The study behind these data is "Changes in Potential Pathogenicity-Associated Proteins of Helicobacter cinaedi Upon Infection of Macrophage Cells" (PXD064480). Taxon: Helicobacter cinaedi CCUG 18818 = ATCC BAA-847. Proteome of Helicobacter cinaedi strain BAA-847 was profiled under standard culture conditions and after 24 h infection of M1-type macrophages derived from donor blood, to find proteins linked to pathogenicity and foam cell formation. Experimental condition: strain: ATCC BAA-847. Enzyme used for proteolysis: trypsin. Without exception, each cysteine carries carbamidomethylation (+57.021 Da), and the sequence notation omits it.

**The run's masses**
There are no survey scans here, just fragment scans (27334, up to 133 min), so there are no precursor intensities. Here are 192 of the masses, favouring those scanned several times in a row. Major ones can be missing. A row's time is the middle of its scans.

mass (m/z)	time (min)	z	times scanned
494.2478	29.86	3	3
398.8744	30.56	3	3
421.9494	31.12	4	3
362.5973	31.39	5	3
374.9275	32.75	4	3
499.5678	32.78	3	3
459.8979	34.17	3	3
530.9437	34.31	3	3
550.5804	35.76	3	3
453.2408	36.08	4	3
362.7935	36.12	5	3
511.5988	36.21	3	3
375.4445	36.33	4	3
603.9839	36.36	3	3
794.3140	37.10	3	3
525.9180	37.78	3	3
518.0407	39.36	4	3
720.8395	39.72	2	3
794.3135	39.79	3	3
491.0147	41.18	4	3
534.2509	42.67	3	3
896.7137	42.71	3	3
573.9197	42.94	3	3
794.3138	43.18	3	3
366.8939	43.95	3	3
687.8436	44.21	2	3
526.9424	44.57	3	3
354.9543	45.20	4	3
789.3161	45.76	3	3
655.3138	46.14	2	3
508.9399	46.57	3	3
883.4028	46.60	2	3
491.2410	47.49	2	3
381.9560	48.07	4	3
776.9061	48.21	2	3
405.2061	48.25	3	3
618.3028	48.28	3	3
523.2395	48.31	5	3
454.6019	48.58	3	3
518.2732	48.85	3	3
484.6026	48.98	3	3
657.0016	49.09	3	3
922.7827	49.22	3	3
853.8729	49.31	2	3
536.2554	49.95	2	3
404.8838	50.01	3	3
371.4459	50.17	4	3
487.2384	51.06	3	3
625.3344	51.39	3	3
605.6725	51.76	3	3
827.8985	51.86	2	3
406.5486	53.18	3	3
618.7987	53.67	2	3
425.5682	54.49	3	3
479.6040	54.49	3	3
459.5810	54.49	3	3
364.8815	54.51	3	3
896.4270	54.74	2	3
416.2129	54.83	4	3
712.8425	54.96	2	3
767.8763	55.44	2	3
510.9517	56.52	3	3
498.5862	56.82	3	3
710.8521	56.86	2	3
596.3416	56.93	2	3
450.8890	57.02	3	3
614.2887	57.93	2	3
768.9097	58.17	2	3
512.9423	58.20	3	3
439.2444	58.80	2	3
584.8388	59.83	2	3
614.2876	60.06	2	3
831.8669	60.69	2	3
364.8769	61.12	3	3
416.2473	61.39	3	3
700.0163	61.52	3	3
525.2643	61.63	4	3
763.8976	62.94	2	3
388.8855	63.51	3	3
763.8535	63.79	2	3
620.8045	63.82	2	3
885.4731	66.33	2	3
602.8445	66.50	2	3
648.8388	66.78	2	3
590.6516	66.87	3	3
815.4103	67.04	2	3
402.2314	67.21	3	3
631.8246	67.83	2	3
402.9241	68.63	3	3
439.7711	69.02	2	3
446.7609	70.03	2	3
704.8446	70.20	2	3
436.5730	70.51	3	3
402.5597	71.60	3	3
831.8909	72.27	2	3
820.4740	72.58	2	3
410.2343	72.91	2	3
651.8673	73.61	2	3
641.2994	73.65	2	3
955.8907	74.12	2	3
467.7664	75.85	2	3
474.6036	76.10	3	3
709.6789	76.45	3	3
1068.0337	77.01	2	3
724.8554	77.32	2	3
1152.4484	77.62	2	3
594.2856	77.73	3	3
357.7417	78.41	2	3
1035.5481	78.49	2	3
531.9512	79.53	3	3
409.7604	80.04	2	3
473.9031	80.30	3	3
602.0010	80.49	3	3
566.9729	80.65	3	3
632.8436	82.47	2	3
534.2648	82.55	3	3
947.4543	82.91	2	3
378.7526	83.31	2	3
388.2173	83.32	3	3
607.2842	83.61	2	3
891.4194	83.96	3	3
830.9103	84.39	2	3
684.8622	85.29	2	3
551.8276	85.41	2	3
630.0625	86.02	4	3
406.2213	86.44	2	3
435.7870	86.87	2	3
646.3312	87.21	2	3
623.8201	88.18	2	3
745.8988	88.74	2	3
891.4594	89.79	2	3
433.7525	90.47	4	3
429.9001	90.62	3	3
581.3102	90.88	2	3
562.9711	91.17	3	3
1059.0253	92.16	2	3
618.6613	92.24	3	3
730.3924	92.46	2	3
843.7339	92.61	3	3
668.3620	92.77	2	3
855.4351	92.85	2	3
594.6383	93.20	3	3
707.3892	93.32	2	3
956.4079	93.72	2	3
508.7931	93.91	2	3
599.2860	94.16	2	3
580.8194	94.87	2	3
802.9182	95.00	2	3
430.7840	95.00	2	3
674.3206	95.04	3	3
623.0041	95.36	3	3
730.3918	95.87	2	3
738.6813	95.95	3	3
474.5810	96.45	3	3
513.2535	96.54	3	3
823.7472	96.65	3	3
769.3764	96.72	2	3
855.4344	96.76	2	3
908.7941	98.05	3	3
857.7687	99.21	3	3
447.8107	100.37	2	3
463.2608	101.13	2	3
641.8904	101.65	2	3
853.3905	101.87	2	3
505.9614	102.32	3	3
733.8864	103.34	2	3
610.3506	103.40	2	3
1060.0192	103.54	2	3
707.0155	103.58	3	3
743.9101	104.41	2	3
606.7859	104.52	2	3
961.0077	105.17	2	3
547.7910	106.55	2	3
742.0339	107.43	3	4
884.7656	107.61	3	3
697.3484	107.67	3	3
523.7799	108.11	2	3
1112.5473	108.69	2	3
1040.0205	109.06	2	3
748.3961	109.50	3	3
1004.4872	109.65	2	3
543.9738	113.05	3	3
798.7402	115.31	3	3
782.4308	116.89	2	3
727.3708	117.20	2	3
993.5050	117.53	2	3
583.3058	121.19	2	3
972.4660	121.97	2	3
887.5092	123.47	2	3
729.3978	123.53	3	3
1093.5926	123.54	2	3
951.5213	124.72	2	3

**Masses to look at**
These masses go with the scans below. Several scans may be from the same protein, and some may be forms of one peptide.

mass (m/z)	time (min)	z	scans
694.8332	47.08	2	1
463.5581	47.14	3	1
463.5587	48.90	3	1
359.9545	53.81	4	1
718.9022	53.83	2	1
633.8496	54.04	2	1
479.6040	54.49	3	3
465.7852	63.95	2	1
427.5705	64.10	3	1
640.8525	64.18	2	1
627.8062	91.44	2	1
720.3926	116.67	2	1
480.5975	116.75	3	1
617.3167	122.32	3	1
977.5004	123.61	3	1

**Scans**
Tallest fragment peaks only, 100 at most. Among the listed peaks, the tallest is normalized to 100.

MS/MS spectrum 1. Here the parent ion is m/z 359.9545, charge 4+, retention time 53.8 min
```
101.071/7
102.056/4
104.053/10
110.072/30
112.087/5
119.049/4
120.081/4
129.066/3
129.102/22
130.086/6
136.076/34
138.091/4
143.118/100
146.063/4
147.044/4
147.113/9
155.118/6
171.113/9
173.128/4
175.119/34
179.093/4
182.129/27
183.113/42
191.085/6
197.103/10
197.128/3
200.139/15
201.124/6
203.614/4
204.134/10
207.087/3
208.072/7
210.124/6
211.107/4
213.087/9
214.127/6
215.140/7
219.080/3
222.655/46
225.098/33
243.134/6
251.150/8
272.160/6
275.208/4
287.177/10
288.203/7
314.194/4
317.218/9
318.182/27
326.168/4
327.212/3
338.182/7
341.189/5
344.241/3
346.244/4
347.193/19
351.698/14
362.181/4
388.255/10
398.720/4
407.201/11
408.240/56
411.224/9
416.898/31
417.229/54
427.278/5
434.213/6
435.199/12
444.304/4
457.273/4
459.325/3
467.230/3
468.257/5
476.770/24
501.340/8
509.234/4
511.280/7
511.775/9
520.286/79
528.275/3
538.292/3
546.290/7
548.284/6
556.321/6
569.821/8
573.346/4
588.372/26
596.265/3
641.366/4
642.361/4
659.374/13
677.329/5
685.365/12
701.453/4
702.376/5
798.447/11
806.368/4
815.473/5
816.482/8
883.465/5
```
Proposed sequence: GLQVSHLEELRR
Estimated probability: 99%
Peak annotations:
101.071 Q immonium
102.056 E immonium
110.072 H immonium
112.087 R-NH3 immonium
143.118 a2
171.113 b2
175.119 y1
197.103 internal SH-CO
207.087 internal SH-H2O
215.140 internal LE-CO
222.655 y3++
225.098 internal SH
243.134 internal LE
251.150 internal HL
287.177 y4++
314.194 y2-NH3
318.182 y7+++
338.182 internal SHL
347.193 y8+++
351.698 y5++
408.240 y6++
427.278 y3-NH3
444.304 y3
468.257 y7-NH3++
476.770 y7++
509.234 internal HLEE
511.280 y8-H2O++
511.775 y8-NH3++
520.286 y8++
528.275 internal EELR
556.321 y4-NH3
569.821 y9++
573.346 y4
685.365 y5-NH3
798.447 y6-NH3
815.473 y6
Looks chimeric with: YPDIELAKK, 3+, precursor 359.54. Ions: y1 147.113, y2 275.208, y3 346.244, y4 459.325, y5 588.372, y6 701.453, y7 816.482

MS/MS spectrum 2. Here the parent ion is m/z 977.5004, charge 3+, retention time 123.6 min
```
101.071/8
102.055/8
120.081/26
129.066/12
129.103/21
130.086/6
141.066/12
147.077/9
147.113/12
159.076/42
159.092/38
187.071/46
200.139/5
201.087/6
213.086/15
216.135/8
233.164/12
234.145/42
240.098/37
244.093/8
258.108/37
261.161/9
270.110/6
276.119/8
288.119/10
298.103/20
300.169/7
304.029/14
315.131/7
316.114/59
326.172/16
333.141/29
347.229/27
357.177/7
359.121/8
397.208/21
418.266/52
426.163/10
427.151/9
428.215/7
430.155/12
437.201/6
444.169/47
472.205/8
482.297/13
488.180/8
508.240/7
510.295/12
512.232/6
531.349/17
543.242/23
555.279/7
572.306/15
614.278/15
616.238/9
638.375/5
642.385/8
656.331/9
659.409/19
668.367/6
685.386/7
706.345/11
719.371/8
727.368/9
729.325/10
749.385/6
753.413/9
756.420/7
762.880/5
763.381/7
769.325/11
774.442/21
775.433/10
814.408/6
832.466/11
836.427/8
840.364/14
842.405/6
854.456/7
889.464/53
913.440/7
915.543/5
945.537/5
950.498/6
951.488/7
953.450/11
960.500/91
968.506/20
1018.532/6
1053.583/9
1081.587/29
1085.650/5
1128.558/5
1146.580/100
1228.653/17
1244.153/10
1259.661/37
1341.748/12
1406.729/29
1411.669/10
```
Proposed sequence: N(deam)AEQPDLALKDTNIFLWADDQIALSK
Estimated probability: 98%
Peak annotations:
101.071 Q immonium
102.055 E immonium
120.081 F immonium
129.103 y1-H2O
130.086 y1-NH3
147.113 y1
159.076 a2
159.092 W immonium
187.071 b2
201.087 internal AE
213.086 internal PD
216.135 y2-H2O
233.164 internal IF-CO
234.145 y2
240.098 internal EQ-H2O
244.093 internal DQ
258.108 internal EQ
261.161 internal IF
288.119 a3
298.103 b3-H2O
300.169 internal LW
316.114 b3
326.172 internal PDL
347.229 y3
357.177 internal DQI
359.121 internal DDQ
397.208 internal PDLA
418.266 y4
426.163 b4-H2O
428.215 internal DQIA
430.155 internal ADDQ
444.169 b4
472.205 internal DDQI
488.180 internal WADD
510.295 internal PDLAL
531.349 y5
642.385 y6-NH3
659.409 y6
706.345 b13++
756.420 y7-H2O
762.880 b14++
763.381 b14++ M+1
774.442 y7
889.464 y8
953.450 b9
960.500 y9
1081.587 y19++
1128.558 y10-H2O
1146.580 y10
1244.153 y22++
1259.661 y11
1406.729 y12
1411.669 b13

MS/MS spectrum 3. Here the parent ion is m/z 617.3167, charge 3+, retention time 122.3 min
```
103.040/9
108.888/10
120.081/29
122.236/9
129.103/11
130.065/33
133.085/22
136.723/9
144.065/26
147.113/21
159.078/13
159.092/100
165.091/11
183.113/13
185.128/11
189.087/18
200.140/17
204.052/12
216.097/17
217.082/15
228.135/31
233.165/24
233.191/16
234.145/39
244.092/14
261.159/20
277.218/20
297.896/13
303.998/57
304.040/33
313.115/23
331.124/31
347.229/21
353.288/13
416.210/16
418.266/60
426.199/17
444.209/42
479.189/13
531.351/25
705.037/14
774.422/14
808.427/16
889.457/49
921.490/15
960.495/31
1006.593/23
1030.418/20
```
Against scan 2, this peptide measures about 1080.55 Da lighter. The peaks in common include that scan's y1, y2, y3, y4, y5, y8 and y9. Shifted by that mass: scan 2's b13 to 331.124 (b3 here).
Proposed sequence: DTNIFLWADDQIALSK
Estimated probability: 99%
Peak annotations:
120.081 F immonium
129.103 y1-H2O
147.113 y1
159.092 W immonium
185.128 internal IA
189.087 a2
200.140 internal NI-CO
216.097 internal TN
217.082 b2
228.135 internal NI
233.165 internal IF-CO
234.145 y2
244.092 internal DQ
261.159 internal IF
313.115 b3-H2O
331.124 b3
347.229 y3
416.210 a4
418.266 y4
426.199 b4-H2O
444.209 b4
531.351 y5
808.427 y14-H2O++
889.457 y8
960.495 y9

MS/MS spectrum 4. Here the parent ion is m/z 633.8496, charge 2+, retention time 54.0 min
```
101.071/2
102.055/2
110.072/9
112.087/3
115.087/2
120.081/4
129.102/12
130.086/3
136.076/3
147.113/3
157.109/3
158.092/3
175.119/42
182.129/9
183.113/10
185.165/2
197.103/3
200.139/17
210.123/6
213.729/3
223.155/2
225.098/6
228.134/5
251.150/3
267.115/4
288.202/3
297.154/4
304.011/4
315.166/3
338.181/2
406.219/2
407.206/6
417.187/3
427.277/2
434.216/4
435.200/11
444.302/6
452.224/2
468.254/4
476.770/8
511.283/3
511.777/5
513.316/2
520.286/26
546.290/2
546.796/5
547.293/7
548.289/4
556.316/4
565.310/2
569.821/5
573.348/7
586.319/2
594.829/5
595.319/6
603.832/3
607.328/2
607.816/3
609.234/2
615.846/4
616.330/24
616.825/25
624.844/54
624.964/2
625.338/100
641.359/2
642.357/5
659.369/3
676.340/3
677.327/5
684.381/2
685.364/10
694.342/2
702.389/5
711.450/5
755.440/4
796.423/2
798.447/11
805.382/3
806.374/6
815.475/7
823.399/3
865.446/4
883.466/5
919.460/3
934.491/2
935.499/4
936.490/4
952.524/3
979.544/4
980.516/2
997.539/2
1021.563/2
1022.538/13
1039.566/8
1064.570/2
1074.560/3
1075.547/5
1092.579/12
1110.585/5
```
Against scan 1, this peptide measures about 170.10 Da lighter. Recurring here: that scan's y1, y3, y4, y6, y7++, y8++ and y9++.
Proposed sequence: QVSHLEELRR
Estimated probability: 99%
Peak annotations:
101.071 a1
102.055 E immonium
110.072 H immonium
112.087 R-NH3 immonium
157.109 y1-H2O
158.092 y1-NH3
175.119 y1
197.103 internal SH-CO
200.139 a2
210.123 b2-H2O
223.155 internal HL-CO
225.098 internal SH
228.134 b2
251.150 internal HL
297.154 b3-H2O
315.166 b3
338.181 internal SHL
427.277 y3-NH3
434.216 b4-H2O
435.200 b4-NH3
444.302 y3
452.224 b4
468.254 y7-NH3++
476.770 y7++
511.283 y8-H2O++
511.777 y8-NH3++
520.286 y8++
546.796 b9++
547.293 b5-H2O
548.289 b5-NH3
556.316 y4-NH3
565.310 b5
569.821 y9++
573.348 y4
624.844 precursor-H2O++
625.338 precursor-NH3++
676.340 b6-H2O
677.327 b6-NH3
684.381 y5-H2O
685.364 y5-NH3
702.389 y5
798.447 y6-NH3
805.382 b7-H2O
806.374 b7-NH3
815.475 y6
823.399 b7
919.460 b8-NH3
935.499 y7-NH3
936.490 b8
952.524 y7
1021.563 y8-H2O
1022.538 y8-NH3
1039.566 y8
1074.560 b9-H2O
1075.547 b9-NH3
1092.579 b9

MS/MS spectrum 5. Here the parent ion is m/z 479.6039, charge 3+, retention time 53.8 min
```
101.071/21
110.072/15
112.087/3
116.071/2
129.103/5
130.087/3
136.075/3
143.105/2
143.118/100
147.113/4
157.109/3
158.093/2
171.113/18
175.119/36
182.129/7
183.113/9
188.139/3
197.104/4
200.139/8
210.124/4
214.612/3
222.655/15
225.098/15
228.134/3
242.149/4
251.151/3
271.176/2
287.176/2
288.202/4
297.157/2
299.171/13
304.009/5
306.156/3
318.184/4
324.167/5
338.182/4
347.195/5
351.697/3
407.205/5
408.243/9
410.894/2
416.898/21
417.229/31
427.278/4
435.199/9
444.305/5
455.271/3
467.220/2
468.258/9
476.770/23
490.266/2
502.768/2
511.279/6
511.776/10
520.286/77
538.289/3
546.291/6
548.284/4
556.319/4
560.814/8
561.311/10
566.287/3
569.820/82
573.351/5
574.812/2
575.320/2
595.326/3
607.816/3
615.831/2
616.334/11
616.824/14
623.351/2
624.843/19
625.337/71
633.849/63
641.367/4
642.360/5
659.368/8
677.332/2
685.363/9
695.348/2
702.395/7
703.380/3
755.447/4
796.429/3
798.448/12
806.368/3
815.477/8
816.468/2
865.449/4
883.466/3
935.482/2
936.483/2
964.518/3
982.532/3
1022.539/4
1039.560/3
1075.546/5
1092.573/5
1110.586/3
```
The same neutral mass as scan 1, at another charge and at about the same time. The peaks in common include scan 1's y4, y4++, y5++, y6, y6++, y7++, y8++ and y9++.
Proposed sequence: GLQVSHLEELRR
Estimated probability: 99%
Peak annotations:
101.071 Q immonium
110.072 H immonium
112.087 R-NH3 immonium
143.118 a2
157.109 y1-H2O
158.093 y1-NH3
171.113 b2
175.119 y1
197.104 internal SH-CO
200.139 internal QV-CO
222.655 y3++
225.098 internal SH
228.134 internal QV
242.149 internal LQ
251.151 internal HL
271.176 a3
287.176 y4++
299.171 b3
306.156 internal VSH-H2O
324.167 internal VSH
338.182 internal SHL
351.697 y5++
408.243 y6++
427.278 y3-NH3
444.305 y3
468.258 y7-NH3++
476.770 y7++
511.279 y8-H2O++
511.776 y8-NH3++
520.286 y8++
556.319 y4-NH3
560.814 y9-H2O++
561.311 y9-NH3++
569.820 y9++
573.351 y4
624.843 y10-H2O++
625.337 y10-NH3++
633.849 y10++
685.363 y5-NH3
702.395 y5
798.448 y6-NH3
815.477 y6
1022.539 y8-NH3
1039.560 y8

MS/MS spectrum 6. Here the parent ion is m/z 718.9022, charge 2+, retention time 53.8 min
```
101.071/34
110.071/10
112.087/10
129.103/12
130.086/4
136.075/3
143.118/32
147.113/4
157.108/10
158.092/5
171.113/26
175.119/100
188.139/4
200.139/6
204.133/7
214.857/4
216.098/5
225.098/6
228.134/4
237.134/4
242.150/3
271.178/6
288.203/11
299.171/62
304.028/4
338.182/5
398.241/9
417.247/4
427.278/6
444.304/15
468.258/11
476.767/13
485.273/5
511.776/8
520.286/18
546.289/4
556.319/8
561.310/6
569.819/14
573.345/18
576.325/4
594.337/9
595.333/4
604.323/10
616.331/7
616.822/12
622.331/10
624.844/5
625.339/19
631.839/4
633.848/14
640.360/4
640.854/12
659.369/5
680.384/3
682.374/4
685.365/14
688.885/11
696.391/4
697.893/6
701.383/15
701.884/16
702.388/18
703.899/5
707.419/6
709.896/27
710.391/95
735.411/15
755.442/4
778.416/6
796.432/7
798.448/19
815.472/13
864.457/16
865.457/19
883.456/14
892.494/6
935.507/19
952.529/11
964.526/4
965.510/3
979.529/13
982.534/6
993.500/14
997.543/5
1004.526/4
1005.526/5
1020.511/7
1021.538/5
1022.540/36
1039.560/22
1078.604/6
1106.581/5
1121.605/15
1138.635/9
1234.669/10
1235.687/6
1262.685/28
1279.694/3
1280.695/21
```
Same neutral mass as scan 5, at another charge and at about the same time. The peaks in common include scan 5's y4, y5, y6, y7++, y8, y8++, y9++ and y10++.
Proposed sequence: GLQVSHLEELRR
Estimated probability: 99%
Peak annotations:
101.071 Q immonium
110.071 H immonium
112.087 R-NH3 immonium
143.118 a2
157.108 y1-H2O
158.092 y1-NH3
171.113 b2
175.119 y1
200.139 internal QV-CO
225.098 internal SH
228.134 internal QV
242.150 internal LQ
271.178 a3
299.171 b3
338.182 internal SHL
398.241 b4
427.278 y3-NH3
444.304 y3
468.258 y7-NH3++
476.767 y7++
485.273 b5
511.776 y8-NH3++
520.286 y8++
556.319 y4-NH3
561.310 y9-NH3++
569.819 y9++
573.345 y4
594.337 a6
604.323 b6-H2O
622.331 b6
624.844 y10-H2O++
625.339 y10-NH3++
633.848 y10++
685.365 y5-NH3
702.388 y5
707.419 a7
709.896 precursor-H2O++
710.391 precursor-NH3++
735.411 b7
798.448 y6-NH3
815.472 y6
864.457 b8
935.507 y7-NH3
952.529 y7
965.510 a9
993.500 b9
1022.540 y8-NH3
1039.560 y8
1106.581 b10
1121.605 y9-NH3
1138.635 y9
1262.685 b11

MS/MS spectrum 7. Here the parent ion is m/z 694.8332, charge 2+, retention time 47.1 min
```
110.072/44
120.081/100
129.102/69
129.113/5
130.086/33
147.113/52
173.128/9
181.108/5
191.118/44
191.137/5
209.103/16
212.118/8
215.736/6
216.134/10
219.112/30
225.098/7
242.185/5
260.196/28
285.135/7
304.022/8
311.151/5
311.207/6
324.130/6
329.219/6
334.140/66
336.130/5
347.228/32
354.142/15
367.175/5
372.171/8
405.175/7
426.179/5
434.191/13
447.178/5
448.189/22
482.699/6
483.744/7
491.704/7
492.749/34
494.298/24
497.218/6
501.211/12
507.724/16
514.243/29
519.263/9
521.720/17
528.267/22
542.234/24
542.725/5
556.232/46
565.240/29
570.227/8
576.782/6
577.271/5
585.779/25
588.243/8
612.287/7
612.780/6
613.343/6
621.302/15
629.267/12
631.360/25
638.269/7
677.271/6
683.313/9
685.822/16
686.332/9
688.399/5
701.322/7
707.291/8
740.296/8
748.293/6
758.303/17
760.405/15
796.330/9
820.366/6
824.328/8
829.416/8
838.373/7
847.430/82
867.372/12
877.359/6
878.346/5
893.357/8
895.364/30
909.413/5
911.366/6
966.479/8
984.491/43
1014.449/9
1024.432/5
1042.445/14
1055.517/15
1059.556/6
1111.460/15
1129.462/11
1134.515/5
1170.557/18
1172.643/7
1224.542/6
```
Proposed sequence: FADAHSEHFSLK
Estimated probability: 99%
Peak annotations:
110.072 H immonium
120.081 F immonium
129.102 y1-H2O
130.086 y1-NH3
147.113 y1
181.108 internal AH-CO
191.118 a2
209.103 internal AH
219.112 b2
225.098 internal HS
242.185 y2-H2O
260.196 y2
285.135 internal HF
324.130 internal DAH
329.219 y3-H2O
334.140 b3
336.130 internal HSE-H2O
347.228 y3
354.142 internal HSE
405.175 b4
448.189 b8++
483.744 y8-H2O++
492.749 y8++
494.298 y4
501.211 internal SEHF
514.243 a5
519.263 y9-H2O++
521.720 b9++
528.267 y9++
542.234 b5
556.232 b10-H2O++
565.240 b10++
576.782 y10-H2O++
577.271 y10-NH3++
585.779 y10++
612.287 y11-H2O++
612.780 b11-H2O++
613.343 y5-H2O
621.302 y11++
629.267 b6
631.360 y5
685.822 precursor-H2O++
740.296 b7-H2O
758.303 b7
760.405 y6
829.416 y7-H2O
847.430 y7
867.372 a8
877.359 b8-H2O
895.364 b8
966.479 y8-H2O
984.491 y8
1024.432 b9-H2O
1042.445 b9
1055.517 y9
1111.460 b10-H2O
1129.462 b10
1170.557 y10
1224.542 b11-H2O

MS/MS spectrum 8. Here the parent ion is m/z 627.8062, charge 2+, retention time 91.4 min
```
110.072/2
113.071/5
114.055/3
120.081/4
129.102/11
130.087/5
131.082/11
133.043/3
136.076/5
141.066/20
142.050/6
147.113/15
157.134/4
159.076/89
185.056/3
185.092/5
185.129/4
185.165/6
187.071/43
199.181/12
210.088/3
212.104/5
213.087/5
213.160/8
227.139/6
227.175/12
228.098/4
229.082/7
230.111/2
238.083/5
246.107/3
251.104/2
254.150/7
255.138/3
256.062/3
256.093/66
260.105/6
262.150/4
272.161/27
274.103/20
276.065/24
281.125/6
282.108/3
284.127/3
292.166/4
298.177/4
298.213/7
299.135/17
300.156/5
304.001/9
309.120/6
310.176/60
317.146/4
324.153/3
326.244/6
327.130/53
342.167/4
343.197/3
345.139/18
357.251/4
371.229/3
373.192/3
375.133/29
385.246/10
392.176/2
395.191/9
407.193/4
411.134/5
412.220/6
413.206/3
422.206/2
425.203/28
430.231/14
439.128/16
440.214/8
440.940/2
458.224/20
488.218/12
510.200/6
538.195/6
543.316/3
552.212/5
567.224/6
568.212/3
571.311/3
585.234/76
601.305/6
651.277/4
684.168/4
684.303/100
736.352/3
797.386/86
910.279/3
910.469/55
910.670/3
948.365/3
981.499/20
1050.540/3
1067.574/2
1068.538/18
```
Proposed sequence: N(deam)ASALIVCDYK
Estimated probability: 99%
Peak annotations:
129.102 y1-H2O
130.087 y1-NH3
133.043 C(cam) immonium
136.076 Y immonium
147.113 y1
157.134 internal AL-CO
159.076 a2
185.129 internal AL
185.165 internal IV-CO
187.071 b2
199.181 internal LI-CO
213.160 internal IV
227.175 internal LI
246.107 a3
254.150 internal SAL-H2O
256.093 b3-H2O
260.105 internal VC
272.161 internal SAL
274.103 b3
276.065 internal CD
292.166 y2-H2O
298.213 internal ALI
310.176 y2
317.146 a4
326.244 internal LIV
327.130 b4-H2O
343.197 internal ASAL
345.139 b4
373.192 internal IVC
375.133 internal VCD
385.246 internal SALI
407.193 y3-H2O
425.203 y3
430.231 a5
439.128 internal CDY
440.214 b5-H2O
458.224 b5
488.218 internal IVCD
538.195 internal VCDY
543.316 a6
567.224 y4-H2O
568.212 y4-NH3
571.311 b6
585.234 y4
684.303 y5
797.386 y6
910.469 y7
981.499 y8
1068.538 y9

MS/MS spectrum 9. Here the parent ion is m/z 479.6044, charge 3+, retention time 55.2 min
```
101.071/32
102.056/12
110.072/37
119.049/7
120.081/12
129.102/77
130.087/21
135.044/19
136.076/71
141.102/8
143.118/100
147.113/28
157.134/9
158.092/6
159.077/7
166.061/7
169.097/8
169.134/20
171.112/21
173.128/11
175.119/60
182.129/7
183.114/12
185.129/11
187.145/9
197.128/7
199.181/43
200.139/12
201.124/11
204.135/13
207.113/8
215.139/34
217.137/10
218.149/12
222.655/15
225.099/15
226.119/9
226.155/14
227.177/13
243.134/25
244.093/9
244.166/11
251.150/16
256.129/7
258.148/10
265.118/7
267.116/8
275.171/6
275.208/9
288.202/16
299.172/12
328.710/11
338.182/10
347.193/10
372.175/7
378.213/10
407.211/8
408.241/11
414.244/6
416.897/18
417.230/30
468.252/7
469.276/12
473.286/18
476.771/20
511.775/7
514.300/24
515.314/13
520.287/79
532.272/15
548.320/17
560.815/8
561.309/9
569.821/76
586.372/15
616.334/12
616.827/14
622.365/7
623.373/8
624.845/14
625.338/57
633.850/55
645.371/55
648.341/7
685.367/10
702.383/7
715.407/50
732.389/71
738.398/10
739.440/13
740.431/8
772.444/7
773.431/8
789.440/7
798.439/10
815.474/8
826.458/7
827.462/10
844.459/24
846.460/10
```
Same precursor as scan 5. The peaks in common include that scan's y3++, y5, y6, y6++, y7++, y8++, y9++ and y10++.
Proposed sequence: GLQVSHLEELRR
Estimated probability: 99%
Peak annotations:
101.071 Q immonium
102.056 E immonium
110.072 H immonium
143.118 a2
158.092 y1-NH3
171.112 b2
175.119 y1
222.655 y3++
299.172 b3
338.182 internal SHL
372.175 internal LEE
408.241 y6++
476.771 y7++
511.775 y8-NH3++
520.287 y8++
560.815 y9-H2O++
561.309 y9-NH3++
569.821 y9++
624.845 y10-H2O++
625.338 y10-NH3++
633.850 y10++
685.367 y5-NH3
702.383 y5
815.474 y6

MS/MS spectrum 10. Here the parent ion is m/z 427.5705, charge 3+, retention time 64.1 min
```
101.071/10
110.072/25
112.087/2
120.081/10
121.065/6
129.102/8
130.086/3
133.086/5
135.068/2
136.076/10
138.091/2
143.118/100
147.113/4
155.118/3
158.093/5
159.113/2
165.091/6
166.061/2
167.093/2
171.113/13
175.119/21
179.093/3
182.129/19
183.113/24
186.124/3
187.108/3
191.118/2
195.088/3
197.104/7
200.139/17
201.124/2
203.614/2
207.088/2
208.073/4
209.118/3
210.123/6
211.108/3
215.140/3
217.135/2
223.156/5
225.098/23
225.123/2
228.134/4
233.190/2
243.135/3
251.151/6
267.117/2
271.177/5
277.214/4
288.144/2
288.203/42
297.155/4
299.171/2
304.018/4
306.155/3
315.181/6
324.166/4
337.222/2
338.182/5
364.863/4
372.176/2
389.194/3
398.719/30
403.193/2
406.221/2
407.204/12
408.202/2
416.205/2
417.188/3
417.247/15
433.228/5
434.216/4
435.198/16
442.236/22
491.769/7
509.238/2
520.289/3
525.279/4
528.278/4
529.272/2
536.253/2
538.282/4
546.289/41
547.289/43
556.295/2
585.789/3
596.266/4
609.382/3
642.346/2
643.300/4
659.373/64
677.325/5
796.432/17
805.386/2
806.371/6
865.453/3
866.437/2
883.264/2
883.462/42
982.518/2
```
Compared with scan 1, the neutral mass is about 156.10 Da lighter. Recurring here: that scan's b2 and y1. Shifted by that mass, divided by the ion's charge: that scan's y3 to 288.203 (y2 here), y4 to 417.247 (y3 here), y6 to 659.373 (y5 here), y7++ to 398.719 (y6++ here), y8++ to 442.236 (y7++ here).
Proposed sequence: GLQVSHLEELR
Estimated probability: 99%
Peak annotations:
101.071 Q immonium
110.072 H immonium
112.087 R-NH3 immonium
143.118 a2
158.093 y1-NH3
159.113 internal VS-CO
171.113 b2
175.119 y1
187.108 internal VS
197.104 internal SH-CO
200.139 internal QV-CO
207.088 internal SH-H2O
215.140 internal LE-CO
223.156 internal HL-CO
225.098 internal SH
225.123 internal LE-H2O
228.134 internal QV
243.135 internal LE
251.151 internal HL
271.177 a3
288.203 y2
299.171 b3
306.155 internal VSH-H2O
324.166 internal VSH
338.182 internal SHL
372.176 internal LEE
398.719 y6++
417.247 y3
433.228 y7-H2O++
442.236 y7++
491.769 y8++
509.238 internal HLEE
528.278 y4-H2O
546.289 y4
547.289 y9-NH3++
642.346 y5-NH3
659.373 y5
796.432 y6
865.453 y7-H2O
866.437 y7-NH3
883.462 y7

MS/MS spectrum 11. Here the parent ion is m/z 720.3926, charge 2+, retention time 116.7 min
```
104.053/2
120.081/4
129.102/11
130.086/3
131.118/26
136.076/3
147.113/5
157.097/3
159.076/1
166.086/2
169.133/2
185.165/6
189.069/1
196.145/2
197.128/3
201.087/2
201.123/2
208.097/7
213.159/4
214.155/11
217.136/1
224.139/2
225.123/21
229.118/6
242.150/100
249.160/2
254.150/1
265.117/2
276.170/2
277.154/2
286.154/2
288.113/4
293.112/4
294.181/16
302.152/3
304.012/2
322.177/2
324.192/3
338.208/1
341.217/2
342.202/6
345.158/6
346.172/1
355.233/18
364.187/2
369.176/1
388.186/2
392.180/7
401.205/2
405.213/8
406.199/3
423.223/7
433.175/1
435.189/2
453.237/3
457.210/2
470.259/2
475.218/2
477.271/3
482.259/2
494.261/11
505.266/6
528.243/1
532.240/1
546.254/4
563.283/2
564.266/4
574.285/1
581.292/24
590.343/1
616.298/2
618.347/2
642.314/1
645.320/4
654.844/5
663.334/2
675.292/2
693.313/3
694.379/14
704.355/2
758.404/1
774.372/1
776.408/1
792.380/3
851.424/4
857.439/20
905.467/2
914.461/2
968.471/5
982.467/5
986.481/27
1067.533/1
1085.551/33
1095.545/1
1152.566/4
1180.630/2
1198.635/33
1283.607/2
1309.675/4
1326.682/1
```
Proposed sequence: IQIVEYLSAEFK
Estimated probability: 99%
Peak annotations:
120.081 F immonium
129.102 y1-H2O
130.086 y1-NH3
136.076 Y immonium
147.113 y1
159.076 internal SA
185.165 internal IV-CO
201.087 internal AE
201.123 internal LS
213.159 internal IV
214.155 a2
224.139 b2-H2O
225.123 b2-NH3
229.118 internal VE
242.150 b2
265.117 internal EY-CO
276.170 y2-H2O
277.154 y2-NH3
293.112 internal EY
294.181 y2
324.192 internal IVE-H2O
338.208 b3-NH3
341.217 internal QIV
342.202 internal IVE
355.233 b3
364.187 internal YLS
392.180 internal VEY
401.205 internal LSAE
405.213 y3-H2O
406.199 y3-NH3
423.223 y3
435.189 internal SAEF
470.259 internal QIVE
494.261 y4
505.266 internal IVEY
563.283 y5-H2O
564.266 y5-NH3
581.292 y5
654.844 y11-H2O++
694.379 y6
857.439 y7
968.471 y8-H2O
986.481 y8
1067.533 y9-H2O
1085.551 y9
1180.630 y10-H2O
1198.635 y10
1309.675 y11-NH3
1326.682 y11

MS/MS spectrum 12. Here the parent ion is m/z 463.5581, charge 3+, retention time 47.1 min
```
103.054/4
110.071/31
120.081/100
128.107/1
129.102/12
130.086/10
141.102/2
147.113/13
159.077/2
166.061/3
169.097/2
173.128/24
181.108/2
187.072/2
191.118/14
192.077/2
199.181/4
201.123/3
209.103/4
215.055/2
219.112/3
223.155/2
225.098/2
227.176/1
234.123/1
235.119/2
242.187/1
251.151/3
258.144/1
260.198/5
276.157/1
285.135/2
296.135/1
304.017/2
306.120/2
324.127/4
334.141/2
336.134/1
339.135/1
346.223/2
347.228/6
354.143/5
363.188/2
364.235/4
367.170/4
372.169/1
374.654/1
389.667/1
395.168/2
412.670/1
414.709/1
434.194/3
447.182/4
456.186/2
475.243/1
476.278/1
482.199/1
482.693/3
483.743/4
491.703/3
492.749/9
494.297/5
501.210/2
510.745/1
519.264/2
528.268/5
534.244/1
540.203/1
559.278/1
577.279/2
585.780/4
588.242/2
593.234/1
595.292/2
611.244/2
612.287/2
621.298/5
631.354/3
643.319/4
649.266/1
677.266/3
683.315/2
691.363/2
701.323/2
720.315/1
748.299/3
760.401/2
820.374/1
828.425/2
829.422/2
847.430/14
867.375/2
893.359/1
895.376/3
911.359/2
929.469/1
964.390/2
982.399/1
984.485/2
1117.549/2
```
Same neutral mass as scan 7, in a different charge state and at about the same time. The peaks in common include that scan's y5, y6, y7, y8, y8++, y9++, y10++ and y11++.
Proposed sequence: FADAHSEHFSLK
Estimated probability: 99%
Peak annotations:
110.071 H immonium
120.081 F immonium
129.102 y1-H2O
130.086 y1-NH3
147.113 y1
159.077 internal AD-CO
173.128 internal SL-CO
181.108 internal AH-CO
187.072 internal AD
191.118 a2
201.123 internal SL
209.103 internal AH
219.112 b2
225.098 internal HS
242.187 y2-H2O
260.198 y2
285.135 internal HF
296.135 internal AHS
324.127 internal DAH
334.141 b3
347.228 y3
354.143 internal HSE
372.169 internal HFS
395.168 internal ADAH
483.743 y8-H2O++
492.749 y8++
494.297 y4
501.210 internal SEHF
519.264 y9-H2O++
528.268 y9++
585.780 y10++
612.287 y11-H2O++
621.298 y11++
631.354 y5
760.401 y6
829.422 y7-H2O
847.430 y7
867.375 a8
895.376 b8
984.485 y8

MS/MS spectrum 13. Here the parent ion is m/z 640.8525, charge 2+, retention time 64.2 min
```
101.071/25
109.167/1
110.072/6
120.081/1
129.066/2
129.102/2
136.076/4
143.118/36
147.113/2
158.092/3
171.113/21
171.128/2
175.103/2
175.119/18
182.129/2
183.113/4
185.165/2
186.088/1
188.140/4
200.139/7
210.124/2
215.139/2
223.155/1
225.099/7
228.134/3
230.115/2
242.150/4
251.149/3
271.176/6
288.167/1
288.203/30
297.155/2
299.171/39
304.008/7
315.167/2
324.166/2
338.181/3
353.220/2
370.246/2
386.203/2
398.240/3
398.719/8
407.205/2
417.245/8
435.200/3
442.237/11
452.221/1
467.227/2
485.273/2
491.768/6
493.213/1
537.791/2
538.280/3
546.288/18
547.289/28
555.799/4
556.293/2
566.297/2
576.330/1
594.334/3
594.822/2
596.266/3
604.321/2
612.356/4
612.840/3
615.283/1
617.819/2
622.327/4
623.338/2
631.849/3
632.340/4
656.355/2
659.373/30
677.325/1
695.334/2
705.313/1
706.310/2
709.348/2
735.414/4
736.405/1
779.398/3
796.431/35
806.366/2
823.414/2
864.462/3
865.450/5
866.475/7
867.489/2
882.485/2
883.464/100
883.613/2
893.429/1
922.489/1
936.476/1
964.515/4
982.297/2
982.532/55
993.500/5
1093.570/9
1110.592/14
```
Same neutral mass as scan 10, in a different charge state and at about the same time. Recurring here: scan 10's y3, y4, y5, y6, y6++, y7, y7++ and y8++.
Proposed sequence: GLQVSHLEELR
Estimated probability: 99%
Peak annotations:
101.071 Q immonium
110.072 H immonium
143.118 a2
158.092 y1-NH3
171.113 b2
175.119 y1
200.139 internal QV-CO
223.155 internal HL-CO
225.099 internal SH
228.134 internal QV
242.150 internal LQ
251.149 internal HL
271.176 a3
288.203 y2
297.155 internal QVS-H2O
299.171 b3
315.167 internal QVS
324.166 internal VSH
338.181 internal SHL
370.246 a4
398.240 b4
398.719 y6++
417.245 y3
442.237 y7++
467.227 internal SHLE
485.273 b5
491.768 y8++
546.288 y4
547.289 y9-NH3++
555.799 y9++
594.334 a6
604.321 b6-H2O
622.327 b6
631.849 precursor-H2O++
632.340 precursor-NH3++
659.373 y5
735.414 b7
779.398 y6-NH3
796.431 y6
864.462 b8
865.450 y7-H2O
883.464 y7
964.515 y8-H2O
982.532 y8
993.500 b9
1093.570 y9-NH3
1110.592 y9

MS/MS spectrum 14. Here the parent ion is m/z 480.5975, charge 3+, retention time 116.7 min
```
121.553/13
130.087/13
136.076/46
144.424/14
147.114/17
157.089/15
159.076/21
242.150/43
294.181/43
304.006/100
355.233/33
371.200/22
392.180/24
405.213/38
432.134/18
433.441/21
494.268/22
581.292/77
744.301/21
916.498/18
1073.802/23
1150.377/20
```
Same neutral mass as scan 11, in a different charge state and at about the same time. Recurring here: scan 11's b2, b3, y1, y2 and y5.
Proposed sequence: IQIVEYLSAEFK
Estimated probability: 99%
Peak annotations:
130.087 y1-NH3
136.076 Y immonium
147.114 y1
159.076 internal SA
242.150 b2
294.181 y2
355.233 b3
392.180 internal VEY
405.213 y3-H2O
581.292 y5

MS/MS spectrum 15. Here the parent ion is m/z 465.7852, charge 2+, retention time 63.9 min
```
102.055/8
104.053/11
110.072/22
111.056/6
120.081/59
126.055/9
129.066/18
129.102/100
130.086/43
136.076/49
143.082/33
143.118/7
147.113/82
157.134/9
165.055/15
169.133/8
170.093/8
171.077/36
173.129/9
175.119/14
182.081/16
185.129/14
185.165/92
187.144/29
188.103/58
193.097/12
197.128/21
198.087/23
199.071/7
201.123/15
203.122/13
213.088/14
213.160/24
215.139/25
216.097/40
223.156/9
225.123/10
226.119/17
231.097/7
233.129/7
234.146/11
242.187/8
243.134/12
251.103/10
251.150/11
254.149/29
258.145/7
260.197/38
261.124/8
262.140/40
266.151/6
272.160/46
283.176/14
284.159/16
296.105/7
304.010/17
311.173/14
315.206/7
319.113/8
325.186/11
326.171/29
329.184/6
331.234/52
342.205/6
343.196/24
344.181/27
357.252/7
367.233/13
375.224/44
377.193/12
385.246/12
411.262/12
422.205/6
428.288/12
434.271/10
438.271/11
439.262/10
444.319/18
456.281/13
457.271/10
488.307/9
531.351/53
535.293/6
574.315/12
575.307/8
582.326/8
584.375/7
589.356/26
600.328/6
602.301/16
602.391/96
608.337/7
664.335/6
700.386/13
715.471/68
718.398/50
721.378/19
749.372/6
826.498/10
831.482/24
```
Proposed sequence: NTLASIALK
Estimated probability: 99%
Peak annotations:
129.102 y1-H2O
130.086 y1-NH3
147.113 y1
188.103 a2
198.087 b2-H2O
199.071 b2-NH3
216.097 b2
242.187 y2-H2O
254.149 internal LAS-H2O
260.197 y2
272.160 internal LAS
311.173 b3-H2O
329.184 b3
331.234 y3
343.196 internal ASIA
385.246 internal LASI
444.319 y4
457.271 precursor-NH3++
531.351 y5
582.326 b6-H2O
584.375 y6-H2O
600.328 b6
602.391 y6
715.471 y7

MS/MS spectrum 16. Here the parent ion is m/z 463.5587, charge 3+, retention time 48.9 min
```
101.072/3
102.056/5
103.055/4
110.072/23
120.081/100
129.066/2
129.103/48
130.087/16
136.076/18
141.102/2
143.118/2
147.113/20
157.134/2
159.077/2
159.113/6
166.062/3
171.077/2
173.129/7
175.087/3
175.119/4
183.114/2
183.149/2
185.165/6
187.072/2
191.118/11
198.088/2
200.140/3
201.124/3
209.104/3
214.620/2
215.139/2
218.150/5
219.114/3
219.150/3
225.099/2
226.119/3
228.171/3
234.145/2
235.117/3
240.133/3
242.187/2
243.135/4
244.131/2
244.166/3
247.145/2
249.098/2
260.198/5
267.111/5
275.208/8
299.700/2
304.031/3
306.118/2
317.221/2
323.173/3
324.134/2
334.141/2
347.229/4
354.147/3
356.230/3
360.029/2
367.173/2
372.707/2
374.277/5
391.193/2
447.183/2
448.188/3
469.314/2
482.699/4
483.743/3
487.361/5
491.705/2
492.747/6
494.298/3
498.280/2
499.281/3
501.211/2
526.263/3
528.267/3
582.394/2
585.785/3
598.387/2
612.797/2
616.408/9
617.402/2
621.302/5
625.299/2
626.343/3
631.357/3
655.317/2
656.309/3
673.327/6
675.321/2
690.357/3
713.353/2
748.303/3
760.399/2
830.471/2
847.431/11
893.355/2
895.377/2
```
The same precursor as scan 12, but 2 min later. Recurring here: that scan's y4, y5, y6, y7, y8++, y9++, y10++ and y11++.
Proposed sequence: FADAHSEHFSLK
Estimated probability: 99%
Peak annotations:
102.056 E immonium
110.072 H immonium
120.081 F immonium
129.103 y1-H2O
130.087 y1-NH3
147.113 y1
159.077 internal AD-CO
173.129 internal SL-CO
183.114 internal SL-H2O
187.072 internal AD
191.118 a2
201.124 internal SL
209.104 internal AH
219.114 b2
225.099 internal HS
242.187 y2-H2O
249.098 internal EH-H2O
260.198 y2
267.111 internal EH
334.141 b3
347.229 y3
448.188 b8++
483.743 y8-H2O++
492.747 y8++
494.298 y4
501.211 internal SEHF
528.267 y9++
585.785 y10++
621.302 y11++
631.357 y5
760.399 y6
847.431 y7
895.377 b8

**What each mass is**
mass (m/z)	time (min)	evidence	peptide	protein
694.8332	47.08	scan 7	FADAHSEHFSLK	rplJ
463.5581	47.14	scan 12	FADAHSEHFSLK	rplJ
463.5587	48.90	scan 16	FADAHSEHFSLK	rplJ
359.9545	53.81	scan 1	GLQVSHLEELRR	rplJ
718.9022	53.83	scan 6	GLQVSHLEELRR	rplJ
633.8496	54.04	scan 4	QVSHLEELRR	rplJ
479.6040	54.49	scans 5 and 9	GLQVSHLEELRR	rplJ
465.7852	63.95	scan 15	NTLASIALK	rplJ
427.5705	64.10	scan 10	GLQVSHLEELR	rplJ
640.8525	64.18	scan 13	GLQVSHLEELR	rplJ
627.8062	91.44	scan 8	N(deam)ASALIVCDYK	rplJ
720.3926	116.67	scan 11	IQIVEYLSAEFK	rplJ
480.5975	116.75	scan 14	IQIVEYLSAEFK	rplJ
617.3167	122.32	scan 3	DTNIFLWADDQIALSK	rplJ
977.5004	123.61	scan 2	N(deam)AEQPDLALKDTNIFLWADDQIALSK	rplJ

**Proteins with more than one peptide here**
- Scans 1, 2, 3, 4, 5, 6, 7, 8, 9, 10, 11, 12, 13, 14, 15 and 16: 9 peptides of Large ribosomal subunit protein uL10 (rplJ, A0AAI8MNP3). These scans cover residues 7-41, 55-89 and 94-105 of its 161 residues.